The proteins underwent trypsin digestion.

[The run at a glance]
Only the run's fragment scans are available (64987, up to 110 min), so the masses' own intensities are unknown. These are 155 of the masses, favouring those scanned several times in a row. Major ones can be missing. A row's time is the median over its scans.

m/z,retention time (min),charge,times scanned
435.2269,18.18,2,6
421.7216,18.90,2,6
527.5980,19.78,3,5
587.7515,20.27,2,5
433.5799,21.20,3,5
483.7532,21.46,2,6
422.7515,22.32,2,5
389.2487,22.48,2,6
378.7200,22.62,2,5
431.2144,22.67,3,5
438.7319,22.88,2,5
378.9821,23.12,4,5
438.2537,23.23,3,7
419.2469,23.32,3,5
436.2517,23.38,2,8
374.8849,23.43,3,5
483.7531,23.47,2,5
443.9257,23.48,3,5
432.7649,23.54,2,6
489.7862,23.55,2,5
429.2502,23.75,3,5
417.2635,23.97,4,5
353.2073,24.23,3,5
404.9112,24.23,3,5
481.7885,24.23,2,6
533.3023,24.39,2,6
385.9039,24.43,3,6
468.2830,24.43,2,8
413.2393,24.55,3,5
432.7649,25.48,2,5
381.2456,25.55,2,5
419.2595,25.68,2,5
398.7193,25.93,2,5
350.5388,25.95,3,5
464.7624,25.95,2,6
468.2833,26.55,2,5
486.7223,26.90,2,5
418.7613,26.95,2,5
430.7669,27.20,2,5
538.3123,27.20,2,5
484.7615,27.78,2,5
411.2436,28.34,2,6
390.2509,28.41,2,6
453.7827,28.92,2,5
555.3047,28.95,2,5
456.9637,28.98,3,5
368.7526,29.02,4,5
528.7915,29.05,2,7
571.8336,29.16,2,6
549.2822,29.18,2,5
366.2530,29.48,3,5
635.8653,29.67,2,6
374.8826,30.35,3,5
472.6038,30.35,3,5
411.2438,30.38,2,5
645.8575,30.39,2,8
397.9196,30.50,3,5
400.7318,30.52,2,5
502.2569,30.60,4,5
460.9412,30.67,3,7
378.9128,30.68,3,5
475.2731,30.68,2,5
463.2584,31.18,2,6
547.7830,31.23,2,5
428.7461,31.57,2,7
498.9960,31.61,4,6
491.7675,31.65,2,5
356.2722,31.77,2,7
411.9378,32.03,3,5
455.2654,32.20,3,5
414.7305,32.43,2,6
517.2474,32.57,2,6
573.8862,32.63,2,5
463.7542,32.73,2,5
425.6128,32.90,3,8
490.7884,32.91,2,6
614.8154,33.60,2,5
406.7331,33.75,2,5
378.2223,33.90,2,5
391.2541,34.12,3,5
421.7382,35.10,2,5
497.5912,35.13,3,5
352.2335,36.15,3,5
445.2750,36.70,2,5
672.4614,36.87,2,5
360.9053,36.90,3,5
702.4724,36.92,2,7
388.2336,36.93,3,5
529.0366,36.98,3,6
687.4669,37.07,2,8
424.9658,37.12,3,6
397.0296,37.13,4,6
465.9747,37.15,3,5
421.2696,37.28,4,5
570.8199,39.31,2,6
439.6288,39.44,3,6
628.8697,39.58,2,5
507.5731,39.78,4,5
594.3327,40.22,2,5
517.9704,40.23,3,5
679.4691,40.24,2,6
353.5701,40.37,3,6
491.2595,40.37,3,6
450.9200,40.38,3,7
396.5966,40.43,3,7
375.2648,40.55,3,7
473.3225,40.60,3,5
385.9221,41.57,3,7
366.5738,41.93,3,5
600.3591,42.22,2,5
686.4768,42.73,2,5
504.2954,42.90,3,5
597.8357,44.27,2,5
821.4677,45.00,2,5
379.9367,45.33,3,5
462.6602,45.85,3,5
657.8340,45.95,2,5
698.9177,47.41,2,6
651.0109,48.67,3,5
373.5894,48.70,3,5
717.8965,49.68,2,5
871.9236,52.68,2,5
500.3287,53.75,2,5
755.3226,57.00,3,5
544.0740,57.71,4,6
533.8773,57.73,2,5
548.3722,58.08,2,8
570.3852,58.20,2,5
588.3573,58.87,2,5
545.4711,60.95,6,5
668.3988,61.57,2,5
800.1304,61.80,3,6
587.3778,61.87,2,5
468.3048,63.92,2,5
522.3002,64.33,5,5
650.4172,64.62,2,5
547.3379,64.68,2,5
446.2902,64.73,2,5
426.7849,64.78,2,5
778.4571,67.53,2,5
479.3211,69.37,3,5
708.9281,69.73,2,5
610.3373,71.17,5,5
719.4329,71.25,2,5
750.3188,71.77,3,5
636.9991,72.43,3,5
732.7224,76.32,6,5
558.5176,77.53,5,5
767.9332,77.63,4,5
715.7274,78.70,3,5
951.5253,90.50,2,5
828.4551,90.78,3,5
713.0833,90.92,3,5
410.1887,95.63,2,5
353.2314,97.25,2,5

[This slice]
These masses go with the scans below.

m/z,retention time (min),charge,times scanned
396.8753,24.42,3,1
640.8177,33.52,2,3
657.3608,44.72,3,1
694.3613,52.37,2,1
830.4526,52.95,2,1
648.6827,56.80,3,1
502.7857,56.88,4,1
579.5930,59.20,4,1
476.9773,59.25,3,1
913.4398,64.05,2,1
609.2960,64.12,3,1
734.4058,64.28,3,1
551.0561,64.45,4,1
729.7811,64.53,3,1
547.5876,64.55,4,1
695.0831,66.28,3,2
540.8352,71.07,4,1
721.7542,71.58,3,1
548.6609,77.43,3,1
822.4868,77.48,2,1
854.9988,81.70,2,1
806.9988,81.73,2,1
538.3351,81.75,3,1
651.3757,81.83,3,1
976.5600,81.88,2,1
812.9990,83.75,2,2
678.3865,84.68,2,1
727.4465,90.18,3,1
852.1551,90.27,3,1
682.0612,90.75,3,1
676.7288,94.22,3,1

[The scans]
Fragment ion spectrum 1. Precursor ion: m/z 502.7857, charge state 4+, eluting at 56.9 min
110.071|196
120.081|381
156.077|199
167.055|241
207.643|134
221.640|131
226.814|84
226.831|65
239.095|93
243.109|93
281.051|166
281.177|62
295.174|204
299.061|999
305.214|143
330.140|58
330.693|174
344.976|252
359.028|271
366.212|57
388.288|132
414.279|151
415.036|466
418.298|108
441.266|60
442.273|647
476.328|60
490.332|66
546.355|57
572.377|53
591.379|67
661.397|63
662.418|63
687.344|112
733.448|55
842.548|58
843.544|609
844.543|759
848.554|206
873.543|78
Peptide: (+304.21)-HFAATGK(+304.21)PLFSSH (prob. 0.99)
What each peak is: 110.071 imm H | 120.081 imm F | 156.077 y1 | 221.640 b1^2 | 243.109 y2 | 295.174 b2^2 | 305.214 intact tag | 330.140 y3 | 330.693 b3^2 | 366.212 b4^2 | 414.279 a1 | 441.266 b7^3 | 442.273 b1 | 591.379 int TGK(+304.21) | 661.397 b7^2 | 662.418 int ATGK(+304.21) | 687.344 y6

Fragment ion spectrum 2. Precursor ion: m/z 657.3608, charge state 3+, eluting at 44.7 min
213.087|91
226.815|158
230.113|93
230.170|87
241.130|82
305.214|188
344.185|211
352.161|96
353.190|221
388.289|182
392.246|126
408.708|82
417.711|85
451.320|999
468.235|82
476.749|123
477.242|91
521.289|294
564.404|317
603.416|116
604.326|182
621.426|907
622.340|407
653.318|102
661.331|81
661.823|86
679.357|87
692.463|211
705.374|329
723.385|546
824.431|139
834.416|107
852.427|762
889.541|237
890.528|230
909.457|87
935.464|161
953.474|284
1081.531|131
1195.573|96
Peptide: (+304.21)-SETTETQNT(-18.01)AGLK(+304.21) (prob. 0.90)
What each peak is: 230.113 int TQ | 305.214 intact tag | 392.246 b1 | 451.320 y1 | 521.289 b2 | 564.404 y2 | 603.416 y3-H2O | 604.326 b3-H2O | 621.426 y3 | 622.340 b3 | 692.463 y4 | 705.374 b4-H2O | 723.385 b4 | 824.431 a5 | 834.416 b5-H2O | 852.427 b5 | 889.541 y6 | 935.464 b6-H2O | 953.474 b6 | 1081.531 b7 | 1195.573 b8

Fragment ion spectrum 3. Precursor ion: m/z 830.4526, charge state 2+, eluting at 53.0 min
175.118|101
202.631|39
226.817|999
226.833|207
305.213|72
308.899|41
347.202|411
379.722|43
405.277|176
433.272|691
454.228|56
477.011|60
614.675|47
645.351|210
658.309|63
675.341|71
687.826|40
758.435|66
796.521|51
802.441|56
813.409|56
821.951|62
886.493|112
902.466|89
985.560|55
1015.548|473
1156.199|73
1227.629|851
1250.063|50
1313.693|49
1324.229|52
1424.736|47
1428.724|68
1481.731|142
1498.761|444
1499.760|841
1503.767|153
Peptide: (+304.21)-QPDIQVNVDATR (prob. 0.99)
What each peak is: 175.118 y1 | 305.213 intact tag | 347.202 y3 | 405.277 a1 | 433.272 b1 | 454.228 int PDIQ | 645.351 b3 | 658.309 y6-NH3 | 675.341 y6 | 758.435 b4 | 886.493 b5 | 902.466 y8 | 985.560 b6 | 1015.548 y9 | 1227.629 y11 | 1313.693 b9

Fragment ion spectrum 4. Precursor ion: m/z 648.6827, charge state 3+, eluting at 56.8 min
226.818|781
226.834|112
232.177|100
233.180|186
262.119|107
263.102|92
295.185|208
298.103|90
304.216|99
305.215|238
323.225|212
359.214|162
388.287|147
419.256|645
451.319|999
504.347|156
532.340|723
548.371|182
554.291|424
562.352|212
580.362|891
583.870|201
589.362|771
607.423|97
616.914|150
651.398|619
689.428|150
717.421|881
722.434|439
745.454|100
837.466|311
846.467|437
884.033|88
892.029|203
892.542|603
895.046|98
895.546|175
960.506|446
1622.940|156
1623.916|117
Peptide: (+304.21)-NLGQENFDAAEK(+304.21) (prob. 0.99)
What each peak is: 262.119 int NF | 263.102 int FD | 305.215 intact tag | 419.256 b1 | 451.319 y1 | 504.347 a2 | 532.340 b2 | 562.352 y2-H2O | 580.362 y2 | 589.362 b3 | 651.398 y3 | 689.428 a4 | 717.421 b4 | 722.434 y4 | 837.466 y5 | 846.467 b5 | 960.506 b6

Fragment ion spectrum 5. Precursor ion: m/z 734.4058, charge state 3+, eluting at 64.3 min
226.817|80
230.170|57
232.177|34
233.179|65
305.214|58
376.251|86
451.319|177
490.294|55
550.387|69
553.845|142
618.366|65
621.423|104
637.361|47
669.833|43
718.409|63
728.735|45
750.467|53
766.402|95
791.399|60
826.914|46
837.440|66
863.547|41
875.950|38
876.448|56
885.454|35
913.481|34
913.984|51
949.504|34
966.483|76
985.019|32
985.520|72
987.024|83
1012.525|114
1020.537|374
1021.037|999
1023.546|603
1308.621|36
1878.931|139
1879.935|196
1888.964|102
Peptide: (+304.21)-ANFEAEESRLEAVK(+304.21) (prob. 0.99)
What each peak is: 305.214 intact tag | 376.251 b1 | 451.319 y1 | 490.294 b2 | 550.387 y2 | 553.845 y7^2 | 618.366 y8^2 | 621.423 y3 | 637.361 b3 | 669.833 b9^2 | 718.409 y10^2 | 728.735 precursor-NH3^3 | 750.467 y4 | 766.402 b4 | 837.440 b5 | 863.547 y5 | 875.950 b13^2 | 876.448 b13^2 iso1 | 913.481 y13^2 | 913.984 y13^2 iso1 | 966.483 b6

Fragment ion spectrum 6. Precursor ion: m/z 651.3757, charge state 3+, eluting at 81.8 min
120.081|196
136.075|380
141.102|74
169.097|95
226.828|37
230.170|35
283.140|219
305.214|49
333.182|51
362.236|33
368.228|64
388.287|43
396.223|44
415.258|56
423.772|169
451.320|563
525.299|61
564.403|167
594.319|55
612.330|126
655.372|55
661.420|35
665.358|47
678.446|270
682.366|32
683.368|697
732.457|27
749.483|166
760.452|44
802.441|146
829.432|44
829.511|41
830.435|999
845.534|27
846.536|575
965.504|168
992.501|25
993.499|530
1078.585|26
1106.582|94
Peptide: (+304.21)-GYSAFYIPANIK(+304.21) (prob. 0.99)
What each peak is: 120.081 imm F | 136.075 imm Y | 141.102 int PA-CO | 169.097 int PA | 283.140 int PAN | 305.214 intact tag | 362.236 b1 | 396.223 int IPAN | 415.258 y5-NH3^2 | 423.772 y5^2 | 451.320 y1 | 525.299 b2 | 564.403 y2 | 594.319 b3-H2O | 612.330 b3 | 655.372 a4 | 661.420 y3-NH3 | 665.358 b4-H2O | 678.446 y3 | 683.368 b4 | 732.457 y4-NH3 | 749.483 y4 | 802.441 a5 | 829.511 y5-NH3 | 830.435 b5 | 846.536 y5 | 965.504 a6 | 993.499 b6 | 1078.585 a7 | 1106.582 b7

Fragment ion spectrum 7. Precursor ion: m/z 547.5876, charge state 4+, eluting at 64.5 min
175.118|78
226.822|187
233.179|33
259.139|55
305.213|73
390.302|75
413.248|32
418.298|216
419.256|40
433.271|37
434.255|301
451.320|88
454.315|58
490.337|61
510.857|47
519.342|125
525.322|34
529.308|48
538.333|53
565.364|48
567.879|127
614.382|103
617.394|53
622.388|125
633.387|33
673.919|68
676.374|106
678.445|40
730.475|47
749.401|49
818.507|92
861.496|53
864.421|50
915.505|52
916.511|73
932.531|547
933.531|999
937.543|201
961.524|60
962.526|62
Peptide: (+304.21)-K(+304.21)LGLNPDQVYK(+304.21) (prob. 0.90)
What each peak is: 305.213 intact tag | 451.320 y1 | 454.315 b3^2 | 510.857 b4^2 | 567.879 b5^2 | 614.382 y2 | 673.919 b7^2
Another precursor seems to contribute: (+304.21)-IFGPVTR (2+, m/z 547.34): 175.118 y1 | 529.308 y5 | 565.364 b2 | 622.388 b3 | 676.374 y6 | 818.507 b5

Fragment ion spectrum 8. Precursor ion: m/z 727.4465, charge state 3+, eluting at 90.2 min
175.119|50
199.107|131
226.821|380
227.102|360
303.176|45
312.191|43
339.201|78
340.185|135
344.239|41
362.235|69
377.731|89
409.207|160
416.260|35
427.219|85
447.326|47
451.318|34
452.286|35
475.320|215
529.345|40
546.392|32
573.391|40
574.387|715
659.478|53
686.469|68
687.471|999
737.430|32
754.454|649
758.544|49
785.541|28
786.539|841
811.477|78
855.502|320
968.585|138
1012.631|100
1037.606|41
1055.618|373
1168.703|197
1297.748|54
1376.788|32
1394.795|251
Peptide: (+304.21)-GIVLVPEISLTPQLIQR (prob. 0.85) / (+304.21)-GLVLVPEISLTPQLIQR (prob. 0.10)
What each peak is (best match): 175.119 y1 | 199.107 int TP | 227.102 int PE | 303.176 y2 | 312.191 int LTP | 339.201 int PQL | 340.185 int PEI | 362.235 b1 | 377.731 y6^2 | 416.260 y3 | 427.219 int PEIS | 447.326 a2 | 452.286 int PQLI | 475.320 b2 | 529.345 y4 | 546.392 a3 | 574.387 b3 | 659.478 a4 | 687.471 b4 | 737.430 y6-NH3 | 754.454 y6 | 758.544 a5 | 786.539 b5 | 855.502 y7 | 968.585 y8 | 1012.631 b7 | 1037.606 y9-H2O | 1055.618 y9 | 1168.703 y10 | 1297.748 y11 | 1376.788 y12-H2O | 1394.795 y12

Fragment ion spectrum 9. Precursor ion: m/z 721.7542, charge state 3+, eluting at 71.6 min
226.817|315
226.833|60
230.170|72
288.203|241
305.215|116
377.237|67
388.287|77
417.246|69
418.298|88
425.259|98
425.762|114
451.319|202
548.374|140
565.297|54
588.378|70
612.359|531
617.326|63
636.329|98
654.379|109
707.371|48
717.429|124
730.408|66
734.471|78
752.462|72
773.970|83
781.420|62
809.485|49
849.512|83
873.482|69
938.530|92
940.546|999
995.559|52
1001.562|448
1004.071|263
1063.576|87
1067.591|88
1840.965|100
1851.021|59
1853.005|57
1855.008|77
Peptide: (+304.21)-LEEK(+304.21)DPLLAEEIR (prob. 0.99)
What each peak is: 288.203 y2 | 305.215 intact tag | 417.246 y3 | 418.298 b1 | 612.359 b5^2 | 617.326 y5 | 717.429 b7^2 | 730.408 y6 | 773.970 b8^2 | 809.485 b9^2 | 873.482 y12^2 | 938.530 b11^2 | 940.546 y8

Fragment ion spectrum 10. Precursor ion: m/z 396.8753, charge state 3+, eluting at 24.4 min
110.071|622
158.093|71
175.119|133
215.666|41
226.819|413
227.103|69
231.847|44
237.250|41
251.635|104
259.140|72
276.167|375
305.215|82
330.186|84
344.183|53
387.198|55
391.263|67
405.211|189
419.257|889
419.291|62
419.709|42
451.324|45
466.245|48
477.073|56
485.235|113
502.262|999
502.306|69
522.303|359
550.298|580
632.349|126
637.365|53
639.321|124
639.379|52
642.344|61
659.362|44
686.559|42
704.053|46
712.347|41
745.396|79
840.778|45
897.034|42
Peptide: (+304.21)-NMHPETR (prob. 0.99)
What each peak is: 110.071 imm H | 158.093 y1-NH3 | 175.119 y1 | 227.103 int PE | 251.635 y4^2 | 259.140 y2-NH3 | 276.167 y2 | 305.215 intact tag | 344.183 b3^2 | 387.198 y3-H2O | 391.263 a1 | 405.211 y3 | 419.257 b1 | 485.235 y4-NH3 | 502.262 y4 | 522.303 a2 | 550.298 b2 | 639.321 y5 | 659.362 a3

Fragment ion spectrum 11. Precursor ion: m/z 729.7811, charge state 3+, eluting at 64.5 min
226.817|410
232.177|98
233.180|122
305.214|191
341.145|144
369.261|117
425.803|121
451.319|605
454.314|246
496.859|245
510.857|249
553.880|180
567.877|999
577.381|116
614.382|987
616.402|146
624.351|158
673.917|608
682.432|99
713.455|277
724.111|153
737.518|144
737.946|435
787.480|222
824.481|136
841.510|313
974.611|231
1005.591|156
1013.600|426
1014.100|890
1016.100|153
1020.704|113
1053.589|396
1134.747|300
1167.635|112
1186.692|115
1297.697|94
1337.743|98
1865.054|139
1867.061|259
The same neutral mass as scan 7, at another charge and at about the same time. Shared peaks include that scan's b3^2, b4^2, b5^2, b7^2, y1 and y2.
Peptide: (+304.21)-K(+304.21)LGLNPDQVYK(+304.21) (prob. 0.99)
What each peak is: 305.214 intact tag | 341.145 int PDQ | 369.261 b1^2 | 425.803 b2^2 | 451.319 y1 | 454.314 b3^2 | 510.857 b4^2 | 567.877 b5^2 | 614.382 y2 | 616.402 b6^2 | 673.917 b7^2 | 713.455 y3 | 724.111 precursor-NH3^3 | 737.518 b1 | 737.946 b8^2 | 787.480 b9^2 | 824.481 y4-NH3 | 841.510 y4 | 1020.704 b4 | 1053.589 y6 | 1134.747 b5 | 1167.635 y7 | 1337.743 y9

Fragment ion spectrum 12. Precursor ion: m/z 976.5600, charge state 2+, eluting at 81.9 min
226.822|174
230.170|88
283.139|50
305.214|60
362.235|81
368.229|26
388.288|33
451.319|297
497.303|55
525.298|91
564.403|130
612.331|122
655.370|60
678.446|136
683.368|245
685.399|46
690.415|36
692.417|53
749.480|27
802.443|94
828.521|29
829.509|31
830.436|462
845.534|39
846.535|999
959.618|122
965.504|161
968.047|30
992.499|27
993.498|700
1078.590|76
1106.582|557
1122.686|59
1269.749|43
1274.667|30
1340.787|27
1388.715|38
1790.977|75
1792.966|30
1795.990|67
Same neutral mass as scan 6, in a different charge state and at about the same time. Recurring here: scan 6's b5, b6, b7, y1, y2, y3, y4 and y5.
Peptide: (+304.21)-GYSAFYIPANIK(+304.21) (prob. 0.99)
What each peak is: 283.139 int PAN | 305.214 intact tag | 362.235 b1 | 451.319 y1 | 497.303 a2 | 525.298 b2 | 564.403 y2 | 612.331 b3 | 655.370 a4 | 678.446 y3 | 683.368 b4 | 749.480 y4 | 802.443 a5 | 829.509 y5-NH3 | 830.436 b5 | 846.535 y5 | 959.618 y6 | 965.504 a6 | 968.047 precursor-NH3^2 | 993.498 b6 | 1078.590 a7 | 1106.582 b7 | 1122.686 y7 | 1269.749 y8 | 1274.667 b9 | 1340.787 y9 | 1388.715 b10

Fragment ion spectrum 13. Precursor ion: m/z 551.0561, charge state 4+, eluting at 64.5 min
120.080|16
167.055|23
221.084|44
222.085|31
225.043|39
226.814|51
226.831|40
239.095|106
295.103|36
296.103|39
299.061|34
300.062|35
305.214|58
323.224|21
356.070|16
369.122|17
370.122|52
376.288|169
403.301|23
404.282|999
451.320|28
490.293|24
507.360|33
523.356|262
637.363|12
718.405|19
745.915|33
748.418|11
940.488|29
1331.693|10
Same neutral mass as scan 5, in a different charge state and at about the same time. Recurring here: scan 5's b2, b3, y1 and y10^2.
Peptide: (+304.21)-ANFEAEESRLEAVK(+304.21) (prob. 0.90)
What each peak is: 120.080 imm F | 305.214 intact tag | 451.320 y1 | 490.293 b2 | 637.363 b3 | 718.405 y10^2

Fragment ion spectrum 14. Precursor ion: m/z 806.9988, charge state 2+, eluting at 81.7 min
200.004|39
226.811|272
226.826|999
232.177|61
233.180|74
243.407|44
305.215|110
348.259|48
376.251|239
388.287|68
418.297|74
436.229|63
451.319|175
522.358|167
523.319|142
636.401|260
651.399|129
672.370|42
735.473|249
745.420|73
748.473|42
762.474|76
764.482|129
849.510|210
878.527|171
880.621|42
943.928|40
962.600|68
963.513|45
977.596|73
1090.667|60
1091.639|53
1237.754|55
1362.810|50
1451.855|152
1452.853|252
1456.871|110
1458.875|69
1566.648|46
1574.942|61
Peptide: (+304.21)-AFLVNIEK(+304.21)A (prob. 0.99)
What each peak is: 305.215 intact tag | 348.259 a1 | 376.251 b1 | 522.358 y2 | 523.319 b2 | 636.401 b3 | 651.399 y3 | 735.473 b4 | 762.474 b8^2 | 764.482 y4 | 849.510 b5 | 878.527 y5 | 962.600 b6 | 977.596 y6 | 1090.667 y7 | 1091.639 b7 | 1237.754 y8

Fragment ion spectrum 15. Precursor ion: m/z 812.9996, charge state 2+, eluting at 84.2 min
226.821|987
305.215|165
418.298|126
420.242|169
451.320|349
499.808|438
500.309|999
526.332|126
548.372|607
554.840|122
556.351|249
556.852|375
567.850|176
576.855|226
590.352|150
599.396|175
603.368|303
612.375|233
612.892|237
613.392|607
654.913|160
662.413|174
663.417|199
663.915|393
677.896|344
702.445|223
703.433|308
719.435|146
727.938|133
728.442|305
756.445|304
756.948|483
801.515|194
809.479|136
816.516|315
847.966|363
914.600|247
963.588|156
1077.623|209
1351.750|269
Peptide: (+304.21)-DLGLIFNPK(+304.21) (prob. 0.99)
What each peak is: 305.215 intact tag | 420.242 b1 | 451.320 y1 | 548.372 y2 | 590.352 b3 | 662.413 y3 | 703.433 b4 | 809.479 y4 | 816.516 b5 | 963.588 b6 | 1077.623 b7

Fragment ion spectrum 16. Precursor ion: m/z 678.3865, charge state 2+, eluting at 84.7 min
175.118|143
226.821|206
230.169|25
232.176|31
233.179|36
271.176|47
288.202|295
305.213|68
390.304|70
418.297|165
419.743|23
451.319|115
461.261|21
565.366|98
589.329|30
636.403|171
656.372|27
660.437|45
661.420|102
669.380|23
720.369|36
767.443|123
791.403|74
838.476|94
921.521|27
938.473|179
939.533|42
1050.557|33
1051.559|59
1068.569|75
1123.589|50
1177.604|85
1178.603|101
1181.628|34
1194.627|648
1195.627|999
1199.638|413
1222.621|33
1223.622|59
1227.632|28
Peptide: (+304.21)-LFAMATELR (prob. 0.99)
What each peak is: 175.118 y1 | 271.176 y2-NH3 | 288.202 y2 | 305.213 intact tag | 390.304 a1 | 418.297 b1 | 565.366 b2 | 589.329 y5 | 636.403 b3 | 669.380 precursor-H2O^2 | 720.369 y6 | 767.443 b4 | 791.403 y7 | 838.476 b5 | 921.521 b6-H2O | 938.473 y8 | 939.533 b6 | 1050.557 b7-H2O | 1068.569 b7

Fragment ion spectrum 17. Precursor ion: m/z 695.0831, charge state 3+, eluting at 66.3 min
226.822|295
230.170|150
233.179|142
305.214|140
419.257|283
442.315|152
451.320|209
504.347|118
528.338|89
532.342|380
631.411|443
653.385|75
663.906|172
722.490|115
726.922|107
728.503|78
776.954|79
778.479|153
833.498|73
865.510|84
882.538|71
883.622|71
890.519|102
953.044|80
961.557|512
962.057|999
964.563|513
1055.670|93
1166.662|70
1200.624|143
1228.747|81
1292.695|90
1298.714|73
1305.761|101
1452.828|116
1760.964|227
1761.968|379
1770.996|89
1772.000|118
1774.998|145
Peptide: (+304.21)-NLVFSYGDK(+304.21)K(+304.21) (prob. 0.99)
What each peak is: 305.214 intact tag | 419.257 b1 | 442.315 y2^2 | 451.320 y1 | 504.347 a2 | 528.338 y4^2 | 532.342 b2 | 631.411 b3 | 653.385 y6^2 | 726.922 y7^2 | 778.479 b4 | 865.510 b5 | 883.622 y2 | 1055.670 y4 | 1200.624 b8 | 1305.761 y6 | 1452.828 y7

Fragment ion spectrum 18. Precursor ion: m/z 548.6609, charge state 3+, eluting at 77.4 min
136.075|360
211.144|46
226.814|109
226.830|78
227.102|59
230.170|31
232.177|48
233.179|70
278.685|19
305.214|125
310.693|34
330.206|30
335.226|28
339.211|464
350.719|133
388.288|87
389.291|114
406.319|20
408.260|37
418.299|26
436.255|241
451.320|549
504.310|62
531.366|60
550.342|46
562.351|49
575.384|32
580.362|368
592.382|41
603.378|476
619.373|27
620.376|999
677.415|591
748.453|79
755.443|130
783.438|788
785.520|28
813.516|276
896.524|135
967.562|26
Peptide: (+304.21)-MIAYLAPEK(+304.21) (prob. 0.99)
What each peak is: 136.075 imm Y | 227.102 int PE | 305.214 intact tag | 330.206 y3-H2O^2 | 339.211 y3^2 | 408.260 a1 | 436.255 b1 | 451.320 y1 | 562.351 y2-H2O | 580.362 y2 | 592.382 a3 | 620.376 b3 | 677.415 y3 | 748.453 y4 | 755.443 a4 | 783.438 b4 | 896.524 b5 | 967.562 b6

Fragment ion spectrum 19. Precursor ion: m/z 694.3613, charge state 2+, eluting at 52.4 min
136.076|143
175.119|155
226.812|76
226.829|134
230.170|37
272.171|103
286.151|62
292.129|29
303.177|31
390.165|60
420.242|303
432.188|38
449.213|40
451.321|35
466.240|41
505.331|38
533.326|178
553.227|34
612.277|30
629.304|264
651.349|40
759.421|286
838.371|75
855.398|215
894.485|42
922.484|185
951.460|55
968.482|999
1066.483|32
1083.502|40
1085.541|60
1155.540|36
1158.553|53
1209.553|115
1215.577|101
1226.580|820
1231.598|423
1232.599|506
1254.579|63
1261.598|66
Peptide: (+304.21)-DLPEYYQR (prob. 0.99)
What each peak is: 136.076 imm Y | 175.119 y1 | 286.151 y2-NH3 | 292.129 int YQ | 303.177 y2 | 390.165 int PEY | 420.242 b1 | 449.213 y3-NH3 | 466.240 y3 | 505.331 a2 | 533.326 b2 | 553.227 int PEYY | 612.277 y4-NH3 | 629.304 y4 | 759.421 b4 | 838.371 y6-NH3 | 855.398 y6 | 894.485 a5 | 922.484 b5 | 951.460 y7-NH3 | 968.482 y7 | 1085.541 b6

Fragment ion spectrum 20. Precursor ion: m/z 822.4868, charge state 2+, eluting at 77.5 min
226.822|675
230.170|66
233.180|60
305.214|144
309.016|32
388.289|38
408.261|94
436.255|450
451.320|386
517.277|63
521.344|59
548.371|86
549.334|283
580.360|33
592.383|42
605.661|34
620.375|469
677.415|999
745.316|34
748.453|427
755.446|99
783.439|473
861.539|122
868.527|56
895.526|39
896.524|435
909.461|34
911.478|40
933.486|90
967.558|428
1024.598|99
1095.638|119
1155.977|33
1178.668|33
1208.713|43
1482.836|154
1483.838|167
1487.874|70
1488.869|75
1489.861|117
Same neutral mass as scan 18, at another charge and at about the same time. Recurring here: scan 18's b3, b4, b5, b6, y1, y2, y3 and y4.
Peptide: (+304.21)-MIAYLAPEK(+304.21) (prob. 0.99)
What each peak is: 305.214 intact tag | 408.261 a1 | 436.255 b1 | 451.320 y1 | 521.344 a2 | 549.334 b2 | 580.360 y2 | 592.383 a3 | 620.375 b3 | 677.415 y3 | 748.453 y4 | 755.446 a4 | 783.439 b4 | 861.539 y5 | 868.527 a5 | 896.524 b5 | 967.558 b6 | 1024.598 y6 | 1095.638 y7 | 1208.713 y8

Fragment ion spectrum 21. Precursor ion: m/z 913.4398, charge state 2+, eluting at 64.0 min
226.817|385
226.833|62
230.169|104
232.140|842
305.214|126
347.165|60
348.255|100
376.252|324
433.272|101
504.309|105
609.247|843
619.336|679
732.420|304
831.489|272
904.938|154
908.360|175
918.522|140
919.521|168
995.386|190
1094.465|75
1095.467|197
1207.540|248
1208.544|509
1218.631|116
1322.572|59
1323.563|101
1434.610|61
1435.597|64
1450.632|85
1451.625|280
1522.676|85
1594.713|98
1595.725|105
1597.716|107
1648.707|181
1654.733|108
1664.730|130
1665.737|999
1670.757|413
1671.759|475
Peptide: (+304.21)-AGADIVSPSDMMDGR (prob. 0.99)
What each peak is: 232.140 y2 | 305.214 intact tag | 347.165 y3 | 348.255 a1 | 376.252 b1 | 433.272 b2 | 504.309 b3 | 609.247 y5 | 619.336 b4 | 732.420 b5 | 831.489 b6 | 908.360 y8 | 918.522 b7 | 995.386 y9 | 1094.465 y10 | 1207.540 y11 | 1322.572 y12 | 1450.632 y14

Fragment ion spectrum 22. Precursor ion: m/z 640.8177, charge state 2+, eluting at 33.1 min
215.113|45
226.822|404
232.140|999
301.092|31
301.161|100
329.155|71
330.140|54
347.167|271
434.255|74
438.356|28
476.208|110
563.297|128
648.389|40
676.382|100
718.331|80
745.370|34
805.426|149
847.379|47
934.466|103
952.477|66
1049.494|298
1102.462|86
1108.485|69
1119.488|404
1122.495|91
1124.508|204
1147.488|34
Peptide: (+304.21)-EEIEEN(+0.98)GR (prob. 0.99)
What each peak is: 215.113 y2-NH3 | 232.140 y2 | 329.155 y3-H2O | 330.140 y3-NH3 | 347.167 y3 | 434.255 b1 | 476.208 y4 | 563.297 b2 | 648.389 a3 | 676.382 b3 | 718.331 y6 | 805.426 b4 | 847.379 y7 | 934.466 b5 | 1049.494 b6

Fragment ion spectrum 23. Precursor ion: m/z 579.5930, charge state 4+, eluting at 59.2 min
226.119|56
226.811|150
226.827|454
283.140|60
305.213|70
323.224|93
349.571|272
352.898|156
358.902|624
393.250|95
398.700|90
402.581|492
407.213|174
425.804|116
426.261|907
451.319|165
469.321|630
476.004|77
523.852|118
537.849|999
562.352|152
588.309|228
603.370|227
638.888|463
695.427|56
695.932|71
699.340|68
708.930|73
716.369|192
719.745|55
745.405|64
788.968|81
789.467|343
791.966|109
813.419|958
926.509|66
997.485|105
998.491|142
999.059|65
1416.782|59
Peptide: (+304.21)-K(+304.21)ISHMALLPQGQVER (prob. 0.99)
What each peak is: 226.119 int PQ | 283.140 int PQG | 305.213 intact tag | 358.902 b4^3 | 398.700 y7-NH3^2 | 402.581 b5^3 | 407.213 y7^2 | 425.804 b2^2 | 426.261 b6^3 | 469.321 b3^2 | 537.849 b4^2 | 588.309 y5 | 603.370 b5^2 | 638.888 b6^2 | 695.427 b7^2 | 695.932 b7^2 iso1 | 699.340 y6-NH3 | 716.369 y6 | 813.419 y7 | 926.509 y8

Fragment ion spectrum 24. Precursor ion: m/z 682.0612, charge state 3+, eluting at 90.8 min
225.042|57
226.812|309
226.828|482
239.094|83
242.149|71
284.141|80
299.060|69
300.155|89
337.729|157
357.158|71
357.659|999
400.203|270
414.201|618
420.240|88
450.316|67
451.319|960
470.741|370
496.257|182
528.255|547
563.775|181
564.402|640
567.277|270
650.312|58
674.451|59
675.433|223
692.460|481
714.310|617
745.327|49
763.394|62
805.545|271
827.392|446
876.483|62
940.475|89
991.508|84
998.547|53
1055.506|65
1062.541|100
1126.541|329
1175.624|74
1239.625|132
Peptide: (+304.21)-DM(+15.99)M(+15.99)LLDALIQLK(+304.21) (prob. 0.99)
What each peak is: 242.149 int IQ | 300.155 int LDA | 420.240 b1 | 451.319 y1 | 564.402 y2 | 567.277 b2 | 650.312 b3-CH4SO | 674.451 y3-H2O | 675.433 y3-NH3 | 692.460 y3 | 714.310 b3 | 763.394 b4-CH4SO | 805.545 y4 | 827.392 b4 | 876.483 b5-CH4SO | 940.475 b5 | 991.508 b6-CH4SO | 1055.506 b6 | 1062.541 b7-CH4SO | 1126.541 b7 | 1175.624 b8-CH4SO | 1239.625 b8

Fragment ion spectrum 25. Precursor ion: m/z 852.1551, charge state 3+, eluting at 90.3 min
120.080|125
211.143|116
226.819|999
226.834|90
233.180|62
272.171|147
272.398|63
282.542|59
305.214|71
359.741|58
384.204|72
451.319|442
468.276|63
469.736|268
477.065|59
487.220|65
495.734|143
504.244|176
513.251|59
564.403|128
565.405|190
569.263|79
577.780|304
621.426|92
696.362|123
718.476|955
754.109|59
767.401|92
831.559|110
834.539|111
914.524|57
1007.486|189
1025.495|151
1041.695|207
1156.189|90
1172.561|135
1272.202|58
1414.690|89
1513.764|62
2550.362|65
Peptide: (+304.21)-YGGNANGSFLEVPLLPGIK(+304.21) (prob. 0.99)
What each peak is: 120.080 imm F | 211.143 int PL | 305.214 intact tag | 359.741 y4^2 | 451.319 y1 | 468.276 b1 | 564.403 y2 | 621.426 y3 | 696.362 b4 | 718.476 y4 | 767.401 b5 | 831.559 y5 | 1007.486 b8-H2O | 1025.495 b8 | 1041.695 y7 | 1172.561 b9 | 1414.690 b11 | 1513.764 b12

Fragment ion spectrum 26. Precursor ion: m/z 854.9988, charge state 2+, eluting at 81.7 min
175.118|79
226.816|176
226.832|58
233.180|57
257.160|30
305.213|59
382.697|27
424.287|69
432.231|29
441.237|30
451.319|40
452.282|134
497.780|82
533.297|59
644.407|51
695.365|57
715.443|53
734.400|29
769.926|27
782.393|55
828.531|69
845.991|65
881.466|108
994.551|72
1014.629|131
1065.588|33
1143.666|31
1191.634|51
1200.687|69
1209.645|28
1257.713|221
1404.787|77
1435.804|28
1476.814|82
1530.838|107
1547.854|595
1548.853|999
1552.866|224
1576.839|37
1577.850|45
Peptide: (+304.21)-FGGESVLAGSIIVR (prob. 0.99)
What each peak is: 175.118 y1 | 257.160 y2-NH3 | 305.213 intact tag | 424.287 a1 | 452.282 b1 | 644.407 y6 | 695.365 b4 | 715.443 y7 | 782.393 b5 | 828.531 y8 | 845.991 precursor-H2O^2 | 881.466 b6 | 994.551 b7 | 1014.629 y10 | 1065.588 b8 | 1143.666 y11 | 1191.634 b10-H2O | 1200.687 y12 | 1209.645 b10 | 1257.713 y13 | 1435.804 b12

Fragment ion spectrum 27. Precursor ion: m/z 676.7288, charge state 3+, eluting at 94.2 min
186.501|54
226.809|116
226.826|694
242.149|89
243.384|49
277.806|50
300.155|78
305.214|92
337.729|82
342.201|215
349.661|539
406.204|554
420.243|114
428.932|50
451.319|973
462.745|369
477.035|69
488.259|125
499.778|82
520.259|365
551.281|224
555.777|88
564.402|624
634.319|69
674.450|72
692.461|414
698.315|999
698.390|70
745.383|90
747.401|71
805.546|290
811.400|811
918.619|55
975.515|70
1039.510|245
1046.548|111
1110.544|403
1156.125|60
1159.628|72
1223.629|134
Relative to scan 24, the neutral mass is about 16.00 Da lighter. Recurring here: scan 24's b1, y1, y2, y3 and y4. Shifted by that mass: scan 24's b2 to 551.281, b3 to 698.315, b4 to 811.400, b6 to 1039.510, b7 to 1110.544.
Peptide: (+304.21)-DMM(+15.99)LLDALIQLK(+304.21) (prob. 0.98)
What each peak is: 242.149 int IQ | 300.155 int LDA | 305.214 intact tag | 342.201 int LLD | 420.243 b1 | 451.319 y1 | 551.281 b2 | 564.402 y2 | 634.319 b3-CH4SO | 674.450 y3-H2O | 692.461 y3 | 698.315 b3 | 747.401 b4-CH4SO | 805.546 y4 | 811.400 b4 | 975.515 b6-CH4SO | 1039.510 b6 | 1046.548 b7-CH4SO | 1110.544 b7 | 1159.628 b8-CH4SO | 1223.629 b8

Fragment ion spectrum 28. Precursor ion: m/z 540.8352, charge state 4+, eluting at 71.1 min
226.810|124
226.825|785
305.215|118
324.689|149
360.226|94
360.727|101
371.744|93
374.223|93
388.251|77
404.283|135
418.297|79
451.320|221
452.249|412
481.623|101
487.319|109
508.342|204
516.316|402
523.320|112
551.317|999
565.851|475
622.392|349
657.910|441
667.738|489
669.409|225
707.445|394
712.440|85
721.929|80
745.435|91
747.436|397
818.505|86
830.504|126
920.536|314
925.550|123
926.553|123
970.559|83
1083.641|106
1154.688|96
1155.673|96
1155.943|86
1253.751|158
Peptide: (+304.21)-M(+15.99)VPVVALVGRPNVGK(+304.21) (prob. 0.99)
What each peak is: 305.215 intact tag | 451.320 y1 | 452.249 b1 | 487.319 b2-CH4SO | 508.342 y2 | 516.316 y7^2 | 523.320 a2 | 551.317 b2 | 565.851 y8^2 | 622.392 y9^2 | 657.910 y10^2 | 707.445 y11^2 | 747.436 b4 | 818.505 y5

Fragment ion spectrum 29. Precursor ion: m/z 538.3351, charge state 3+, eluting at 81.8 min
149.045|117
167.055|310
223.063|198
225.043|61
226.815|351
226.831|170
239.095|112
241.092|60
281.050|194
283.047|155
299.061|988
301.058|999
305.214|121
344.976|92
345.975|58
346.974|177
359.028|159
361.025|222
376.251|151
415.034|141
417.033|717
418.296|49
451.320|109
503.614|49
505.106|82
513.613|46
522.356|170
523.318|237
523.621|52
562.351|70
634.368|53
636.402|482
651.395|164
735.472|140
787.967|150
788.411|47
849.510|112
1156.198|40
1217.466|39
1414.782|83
Same neutral mass as scan 14, at another charge and at about the same time. Recurring here: that scan's b1, b2, b3, b4, b5, y2 and y3.
Peptide: (+304.21)-AFLVNIEK(+304.21)A (prob. 0.99)
What each peak is: 305.214 intact tag | 376.251 b1 | 522.356 y2 | 523.318 b2 | 634.368 y3-NH3 | 636.402 b3 | 651.395 y3 | 735.472 b4 | 849.510 b5

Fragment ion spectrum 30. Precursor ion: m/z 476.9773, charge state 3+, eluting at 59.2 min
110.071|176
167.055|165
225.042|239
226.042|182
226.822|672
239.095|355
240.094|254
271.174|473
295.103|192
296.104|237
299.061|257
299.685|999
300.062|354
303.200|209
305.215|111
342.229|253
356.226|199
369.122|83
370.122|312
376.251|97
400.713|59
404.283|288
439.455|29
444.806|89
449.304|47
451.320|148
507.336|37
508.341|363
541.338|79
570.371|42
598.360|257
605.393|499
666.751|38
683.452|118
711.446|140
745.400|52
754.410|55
Peptide: (+304.21)-VHGLLPGK(+304.21) (prob. 0.99)
What each peak is: 110.071 imm H | 271.174 b2^2 | 299.685 b3^2 | 303.200 y3^2 | 305.215 intact tag | 356.226 b4^2 | 404.283 b1 | 451.320 y1 | 508.341 y2 | 541.338 b2 | 570.371 a3 | 598.360 b3 | 605.393 y3 | 683.452 a4 | 711.446 b4

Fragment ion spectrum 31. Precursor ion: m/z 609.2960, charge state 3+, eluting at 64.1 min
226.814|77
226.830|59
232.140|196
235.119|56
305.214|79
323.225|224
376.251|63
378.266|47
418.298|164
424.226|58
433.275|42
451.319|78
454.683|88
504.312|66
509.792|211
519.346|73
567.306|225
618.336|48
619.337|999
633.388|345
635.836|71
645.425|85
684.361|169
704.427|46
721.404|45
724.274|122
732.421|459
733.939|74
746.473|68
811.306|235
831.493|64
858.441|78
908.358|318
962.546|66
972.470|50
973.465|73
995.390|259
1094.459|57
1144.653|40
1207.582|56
Same neutral mass as scan 21, in a different charge state and at about the same time. The peaks in common include scan 21's b3, b4, b5, b6, y2, y8, y9 and y10.
Peptide: (+304.21)-AGADIVSPSDMMDGR (prob. 0.99)
What each peak is: 232.140 y2 | 305.214 intact tag | 376.251 b1 | 433.275 b2 | 454.683 y8^2 | 504.312 b3 | 619.337 b4 | 704.427 a5 | 724.274 y6 | 732.421 b5 | 811.306 y7 | 831.493 b6 | 908.358 y8 | 995.390 y9 | 1094.459 y10

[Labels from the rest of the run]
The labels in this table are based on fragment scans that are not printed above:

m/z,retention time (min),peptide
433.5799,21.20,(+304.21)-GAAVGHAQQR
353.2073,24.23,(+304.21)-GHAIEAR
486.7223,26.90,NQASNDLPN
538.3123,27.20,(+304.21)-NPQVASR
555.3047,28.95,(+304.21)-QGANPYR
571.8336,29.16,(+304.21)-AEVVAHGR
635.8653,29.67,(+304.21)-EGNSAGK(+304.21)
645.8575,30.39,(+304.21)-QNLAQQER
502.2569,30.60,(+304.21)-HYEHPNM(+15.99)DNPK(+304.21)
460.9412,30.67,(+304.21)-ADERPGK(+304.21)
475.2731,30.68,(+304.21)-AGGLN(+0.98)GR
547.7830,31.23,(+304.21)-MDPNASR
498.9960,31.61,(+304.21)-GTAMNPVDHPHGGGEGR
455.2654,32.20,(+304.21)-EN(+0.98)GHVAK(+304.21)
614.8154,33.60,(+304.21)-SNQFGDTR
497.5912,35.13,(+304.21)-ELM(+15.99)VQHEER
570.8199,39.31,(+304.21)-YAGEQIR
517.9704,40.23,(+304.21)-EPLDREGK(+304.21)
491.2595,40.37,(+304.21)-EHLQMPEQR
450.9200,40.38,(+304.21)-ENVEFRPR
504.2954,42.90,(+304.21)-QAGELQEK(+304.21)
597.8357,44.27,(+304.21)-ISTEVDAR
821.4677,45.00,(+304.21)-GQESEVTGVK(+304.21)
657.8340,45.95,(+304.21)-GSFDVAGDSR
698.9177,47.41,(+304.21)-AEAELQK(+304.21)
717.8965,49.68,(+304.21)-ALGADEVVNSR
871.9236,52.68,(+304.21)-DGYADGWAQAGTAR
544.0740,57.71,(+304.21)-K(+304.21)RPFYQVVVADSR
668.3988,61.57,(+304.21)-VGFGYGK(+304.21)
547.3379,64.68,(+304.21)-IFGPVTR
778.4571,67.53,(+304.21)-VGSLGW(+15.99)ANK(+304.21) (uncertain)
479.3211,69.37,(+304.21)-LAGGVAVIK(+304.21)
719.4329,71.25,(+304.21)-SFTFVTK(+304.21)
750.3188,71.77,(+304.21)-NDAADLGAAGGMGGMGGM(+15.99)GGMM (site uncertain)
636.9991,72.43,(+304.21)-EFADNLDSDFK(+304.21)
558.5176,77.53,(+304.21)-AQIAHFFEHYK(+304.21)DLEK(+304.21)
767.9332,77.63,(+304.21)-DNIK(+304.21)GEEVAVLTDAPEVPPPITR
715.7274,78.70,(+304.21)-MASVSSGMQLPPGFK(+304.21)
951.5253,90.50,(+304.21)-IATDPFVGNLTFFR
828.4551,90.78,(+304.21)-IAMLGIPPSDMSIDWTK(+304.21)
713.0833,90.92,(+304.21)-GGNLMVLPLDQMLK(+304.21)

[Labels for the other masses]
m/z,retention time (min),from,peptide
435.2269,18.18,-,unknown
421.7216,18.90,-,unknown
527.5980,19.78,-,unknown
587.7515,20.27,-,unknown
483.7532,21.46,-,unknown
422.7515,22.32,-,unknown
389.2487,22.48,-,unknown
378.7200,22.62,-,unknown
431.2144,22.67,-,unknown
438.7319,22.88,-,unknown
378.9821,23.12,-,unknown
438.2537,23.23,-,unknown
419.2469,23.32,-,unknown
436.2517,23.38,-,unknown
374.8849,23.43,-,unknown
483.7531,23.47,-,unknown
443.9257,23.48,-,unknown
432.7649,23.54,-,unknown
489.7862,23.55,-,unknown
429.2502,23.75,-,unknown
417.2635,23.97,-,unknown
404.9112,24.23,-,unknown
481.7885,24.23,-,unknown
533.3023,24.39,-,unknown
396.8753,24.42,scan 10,(+304.21)-NMHPETR
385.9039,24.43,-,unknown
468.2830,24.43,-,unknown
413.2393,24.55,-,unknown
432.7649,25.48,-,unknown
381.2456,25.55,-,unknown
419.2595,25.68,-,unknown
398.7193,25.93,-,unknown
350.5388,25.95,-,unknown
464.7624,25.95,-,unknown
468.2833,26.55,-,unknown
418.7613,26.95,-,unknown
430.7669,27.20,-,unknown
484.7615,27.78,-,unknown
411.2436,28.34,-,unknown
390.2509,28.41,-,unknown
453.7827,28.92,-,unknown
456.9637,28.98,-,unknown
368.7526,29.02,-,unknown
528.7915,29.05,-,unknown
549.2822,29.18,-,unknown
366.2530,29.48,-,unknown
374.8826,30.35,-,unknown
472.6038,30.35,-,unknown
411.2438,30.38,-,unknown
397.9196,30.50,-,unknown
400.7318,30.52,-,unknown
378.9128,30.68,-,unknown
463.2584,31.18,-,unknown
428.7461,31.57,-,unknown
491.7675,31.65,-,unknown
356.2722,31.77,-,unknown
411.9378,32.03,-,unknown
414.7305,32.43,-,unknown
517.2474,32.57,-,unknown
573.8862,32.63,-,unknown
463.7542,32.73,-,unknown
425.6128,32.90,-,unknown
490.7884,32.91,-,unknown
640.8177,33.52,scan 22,(+304.21)-EEIEEN(+0.98)GR
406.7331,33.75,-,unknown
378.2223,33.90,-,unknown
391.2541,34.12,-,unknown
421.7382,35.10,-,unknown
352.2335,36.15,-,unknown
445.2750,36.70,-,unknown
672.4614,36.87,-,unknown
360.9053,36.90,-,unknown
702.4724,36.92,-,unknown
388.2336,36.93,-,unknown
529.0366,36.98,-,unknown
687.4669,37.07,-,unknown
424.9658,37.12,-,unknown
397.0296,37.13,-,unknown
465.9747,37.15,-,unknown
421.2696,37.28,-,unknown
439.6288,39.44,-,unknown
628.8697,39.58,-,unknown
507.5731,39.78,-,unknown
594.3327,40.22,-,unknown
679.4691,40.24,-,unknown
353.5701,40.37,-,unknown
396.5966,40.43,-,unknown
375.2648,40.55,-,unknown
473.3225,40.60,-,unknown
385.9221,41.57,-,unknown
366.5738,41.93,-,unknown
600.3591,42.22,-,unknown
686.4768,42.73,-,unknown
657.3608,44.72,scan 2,(+304.21)-SETTETQNT(-18.01)AGLK(+304.21)
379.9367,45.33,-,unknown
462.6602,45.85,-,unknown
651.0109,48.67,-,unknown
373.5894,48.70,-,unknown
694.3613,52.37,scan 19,(+304.21)-DLPEYYQR
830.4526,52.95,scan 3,(+304.21)-QPDIQVNVDATR
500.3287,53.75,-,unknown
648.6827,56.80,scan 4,(+304.21)-NLGQENFDAAEK(+304.21)
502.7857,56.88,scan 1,(+304.21)-HFAATGK(+304.21)PLFSSH
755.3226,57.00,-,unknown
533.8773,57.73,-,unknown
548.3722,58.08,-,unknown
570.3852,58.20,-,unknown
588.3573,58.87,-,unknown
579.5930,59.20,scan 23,(+304.21)-K(+304.21)ISHMALLPQGQVER
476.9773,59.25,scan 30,(+304.21)-VHGLLPGK(+304.21)
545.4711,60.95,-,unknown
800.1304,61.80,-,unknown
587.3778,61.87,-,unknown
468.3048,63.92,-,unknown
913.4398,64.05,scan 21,(+304.21)-AGADIVSPSDMMDGR
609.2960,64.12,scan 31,(+304.21)-AGADIVSPSDMMDGR
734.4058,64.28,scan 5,(+304.21)-ANFEAEESRLEAVK(+304.21)
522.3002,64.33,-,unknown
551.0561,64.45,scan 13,(+304.21)-ANFEAEESRLEAVK(+304.21)
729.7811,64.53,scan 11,(+304.21)-K(+304.21)LGLNPDQVYK(+304.21)
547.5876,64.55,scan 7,(+304.21)-K(+304.21)LGLNPDQVYK(+304.21)
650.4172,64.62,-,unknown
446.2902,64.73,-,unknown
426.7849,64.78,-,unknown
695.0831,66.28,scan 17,(+304.21)-NLVFSYGDK(+304.21)K(+304.21)
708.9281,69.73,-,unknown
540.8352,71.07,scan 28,(+304.21)-M(+15.99)VPVVALVGRPNVGK(+304.21)
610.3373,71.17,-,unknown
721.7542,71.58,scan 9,(+304.21)-LEEK(+304.21)DPLLAEEIR
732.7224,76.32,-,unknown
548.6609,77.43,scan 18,(+304.21)-MIAYLAPEK(+304.21)
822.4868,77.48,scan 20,(+304.21)-MIAYLAPEK(+304.21)
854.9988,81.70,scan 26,(+304.21)-FGGESVLAGSIIVR
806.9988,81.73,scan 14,(+304.21)-AFLVNIEK(+304.21)A
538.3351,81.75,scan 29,(+304.21)-AFLVNIEK(+304.21)A
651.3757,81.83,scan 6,(+304.21)-GYSAFYIPANIK(+304.21)
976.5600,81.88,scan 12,(+304.21)-GYSAFYIPANIK(+304.21)
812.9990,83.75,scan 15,(+304.21)-DLGLIFNPK(+304.21)
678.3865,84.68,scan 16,(+304.21)-LFAMATELR
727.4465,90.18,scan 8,(+304.21)-GIVLVPEISLTPQLIQR
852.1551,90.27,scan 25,(+304.21)-YGGNANGSFLEVPLLPGIK(+304.21)
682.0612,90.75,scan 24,(+304.21)-DM(+15.99)M(+15.99)LLDALIQLK(+304.21)
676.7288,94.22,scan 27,(+304.21)-DMM(+15.99)LLDALIQLK(+304.21)
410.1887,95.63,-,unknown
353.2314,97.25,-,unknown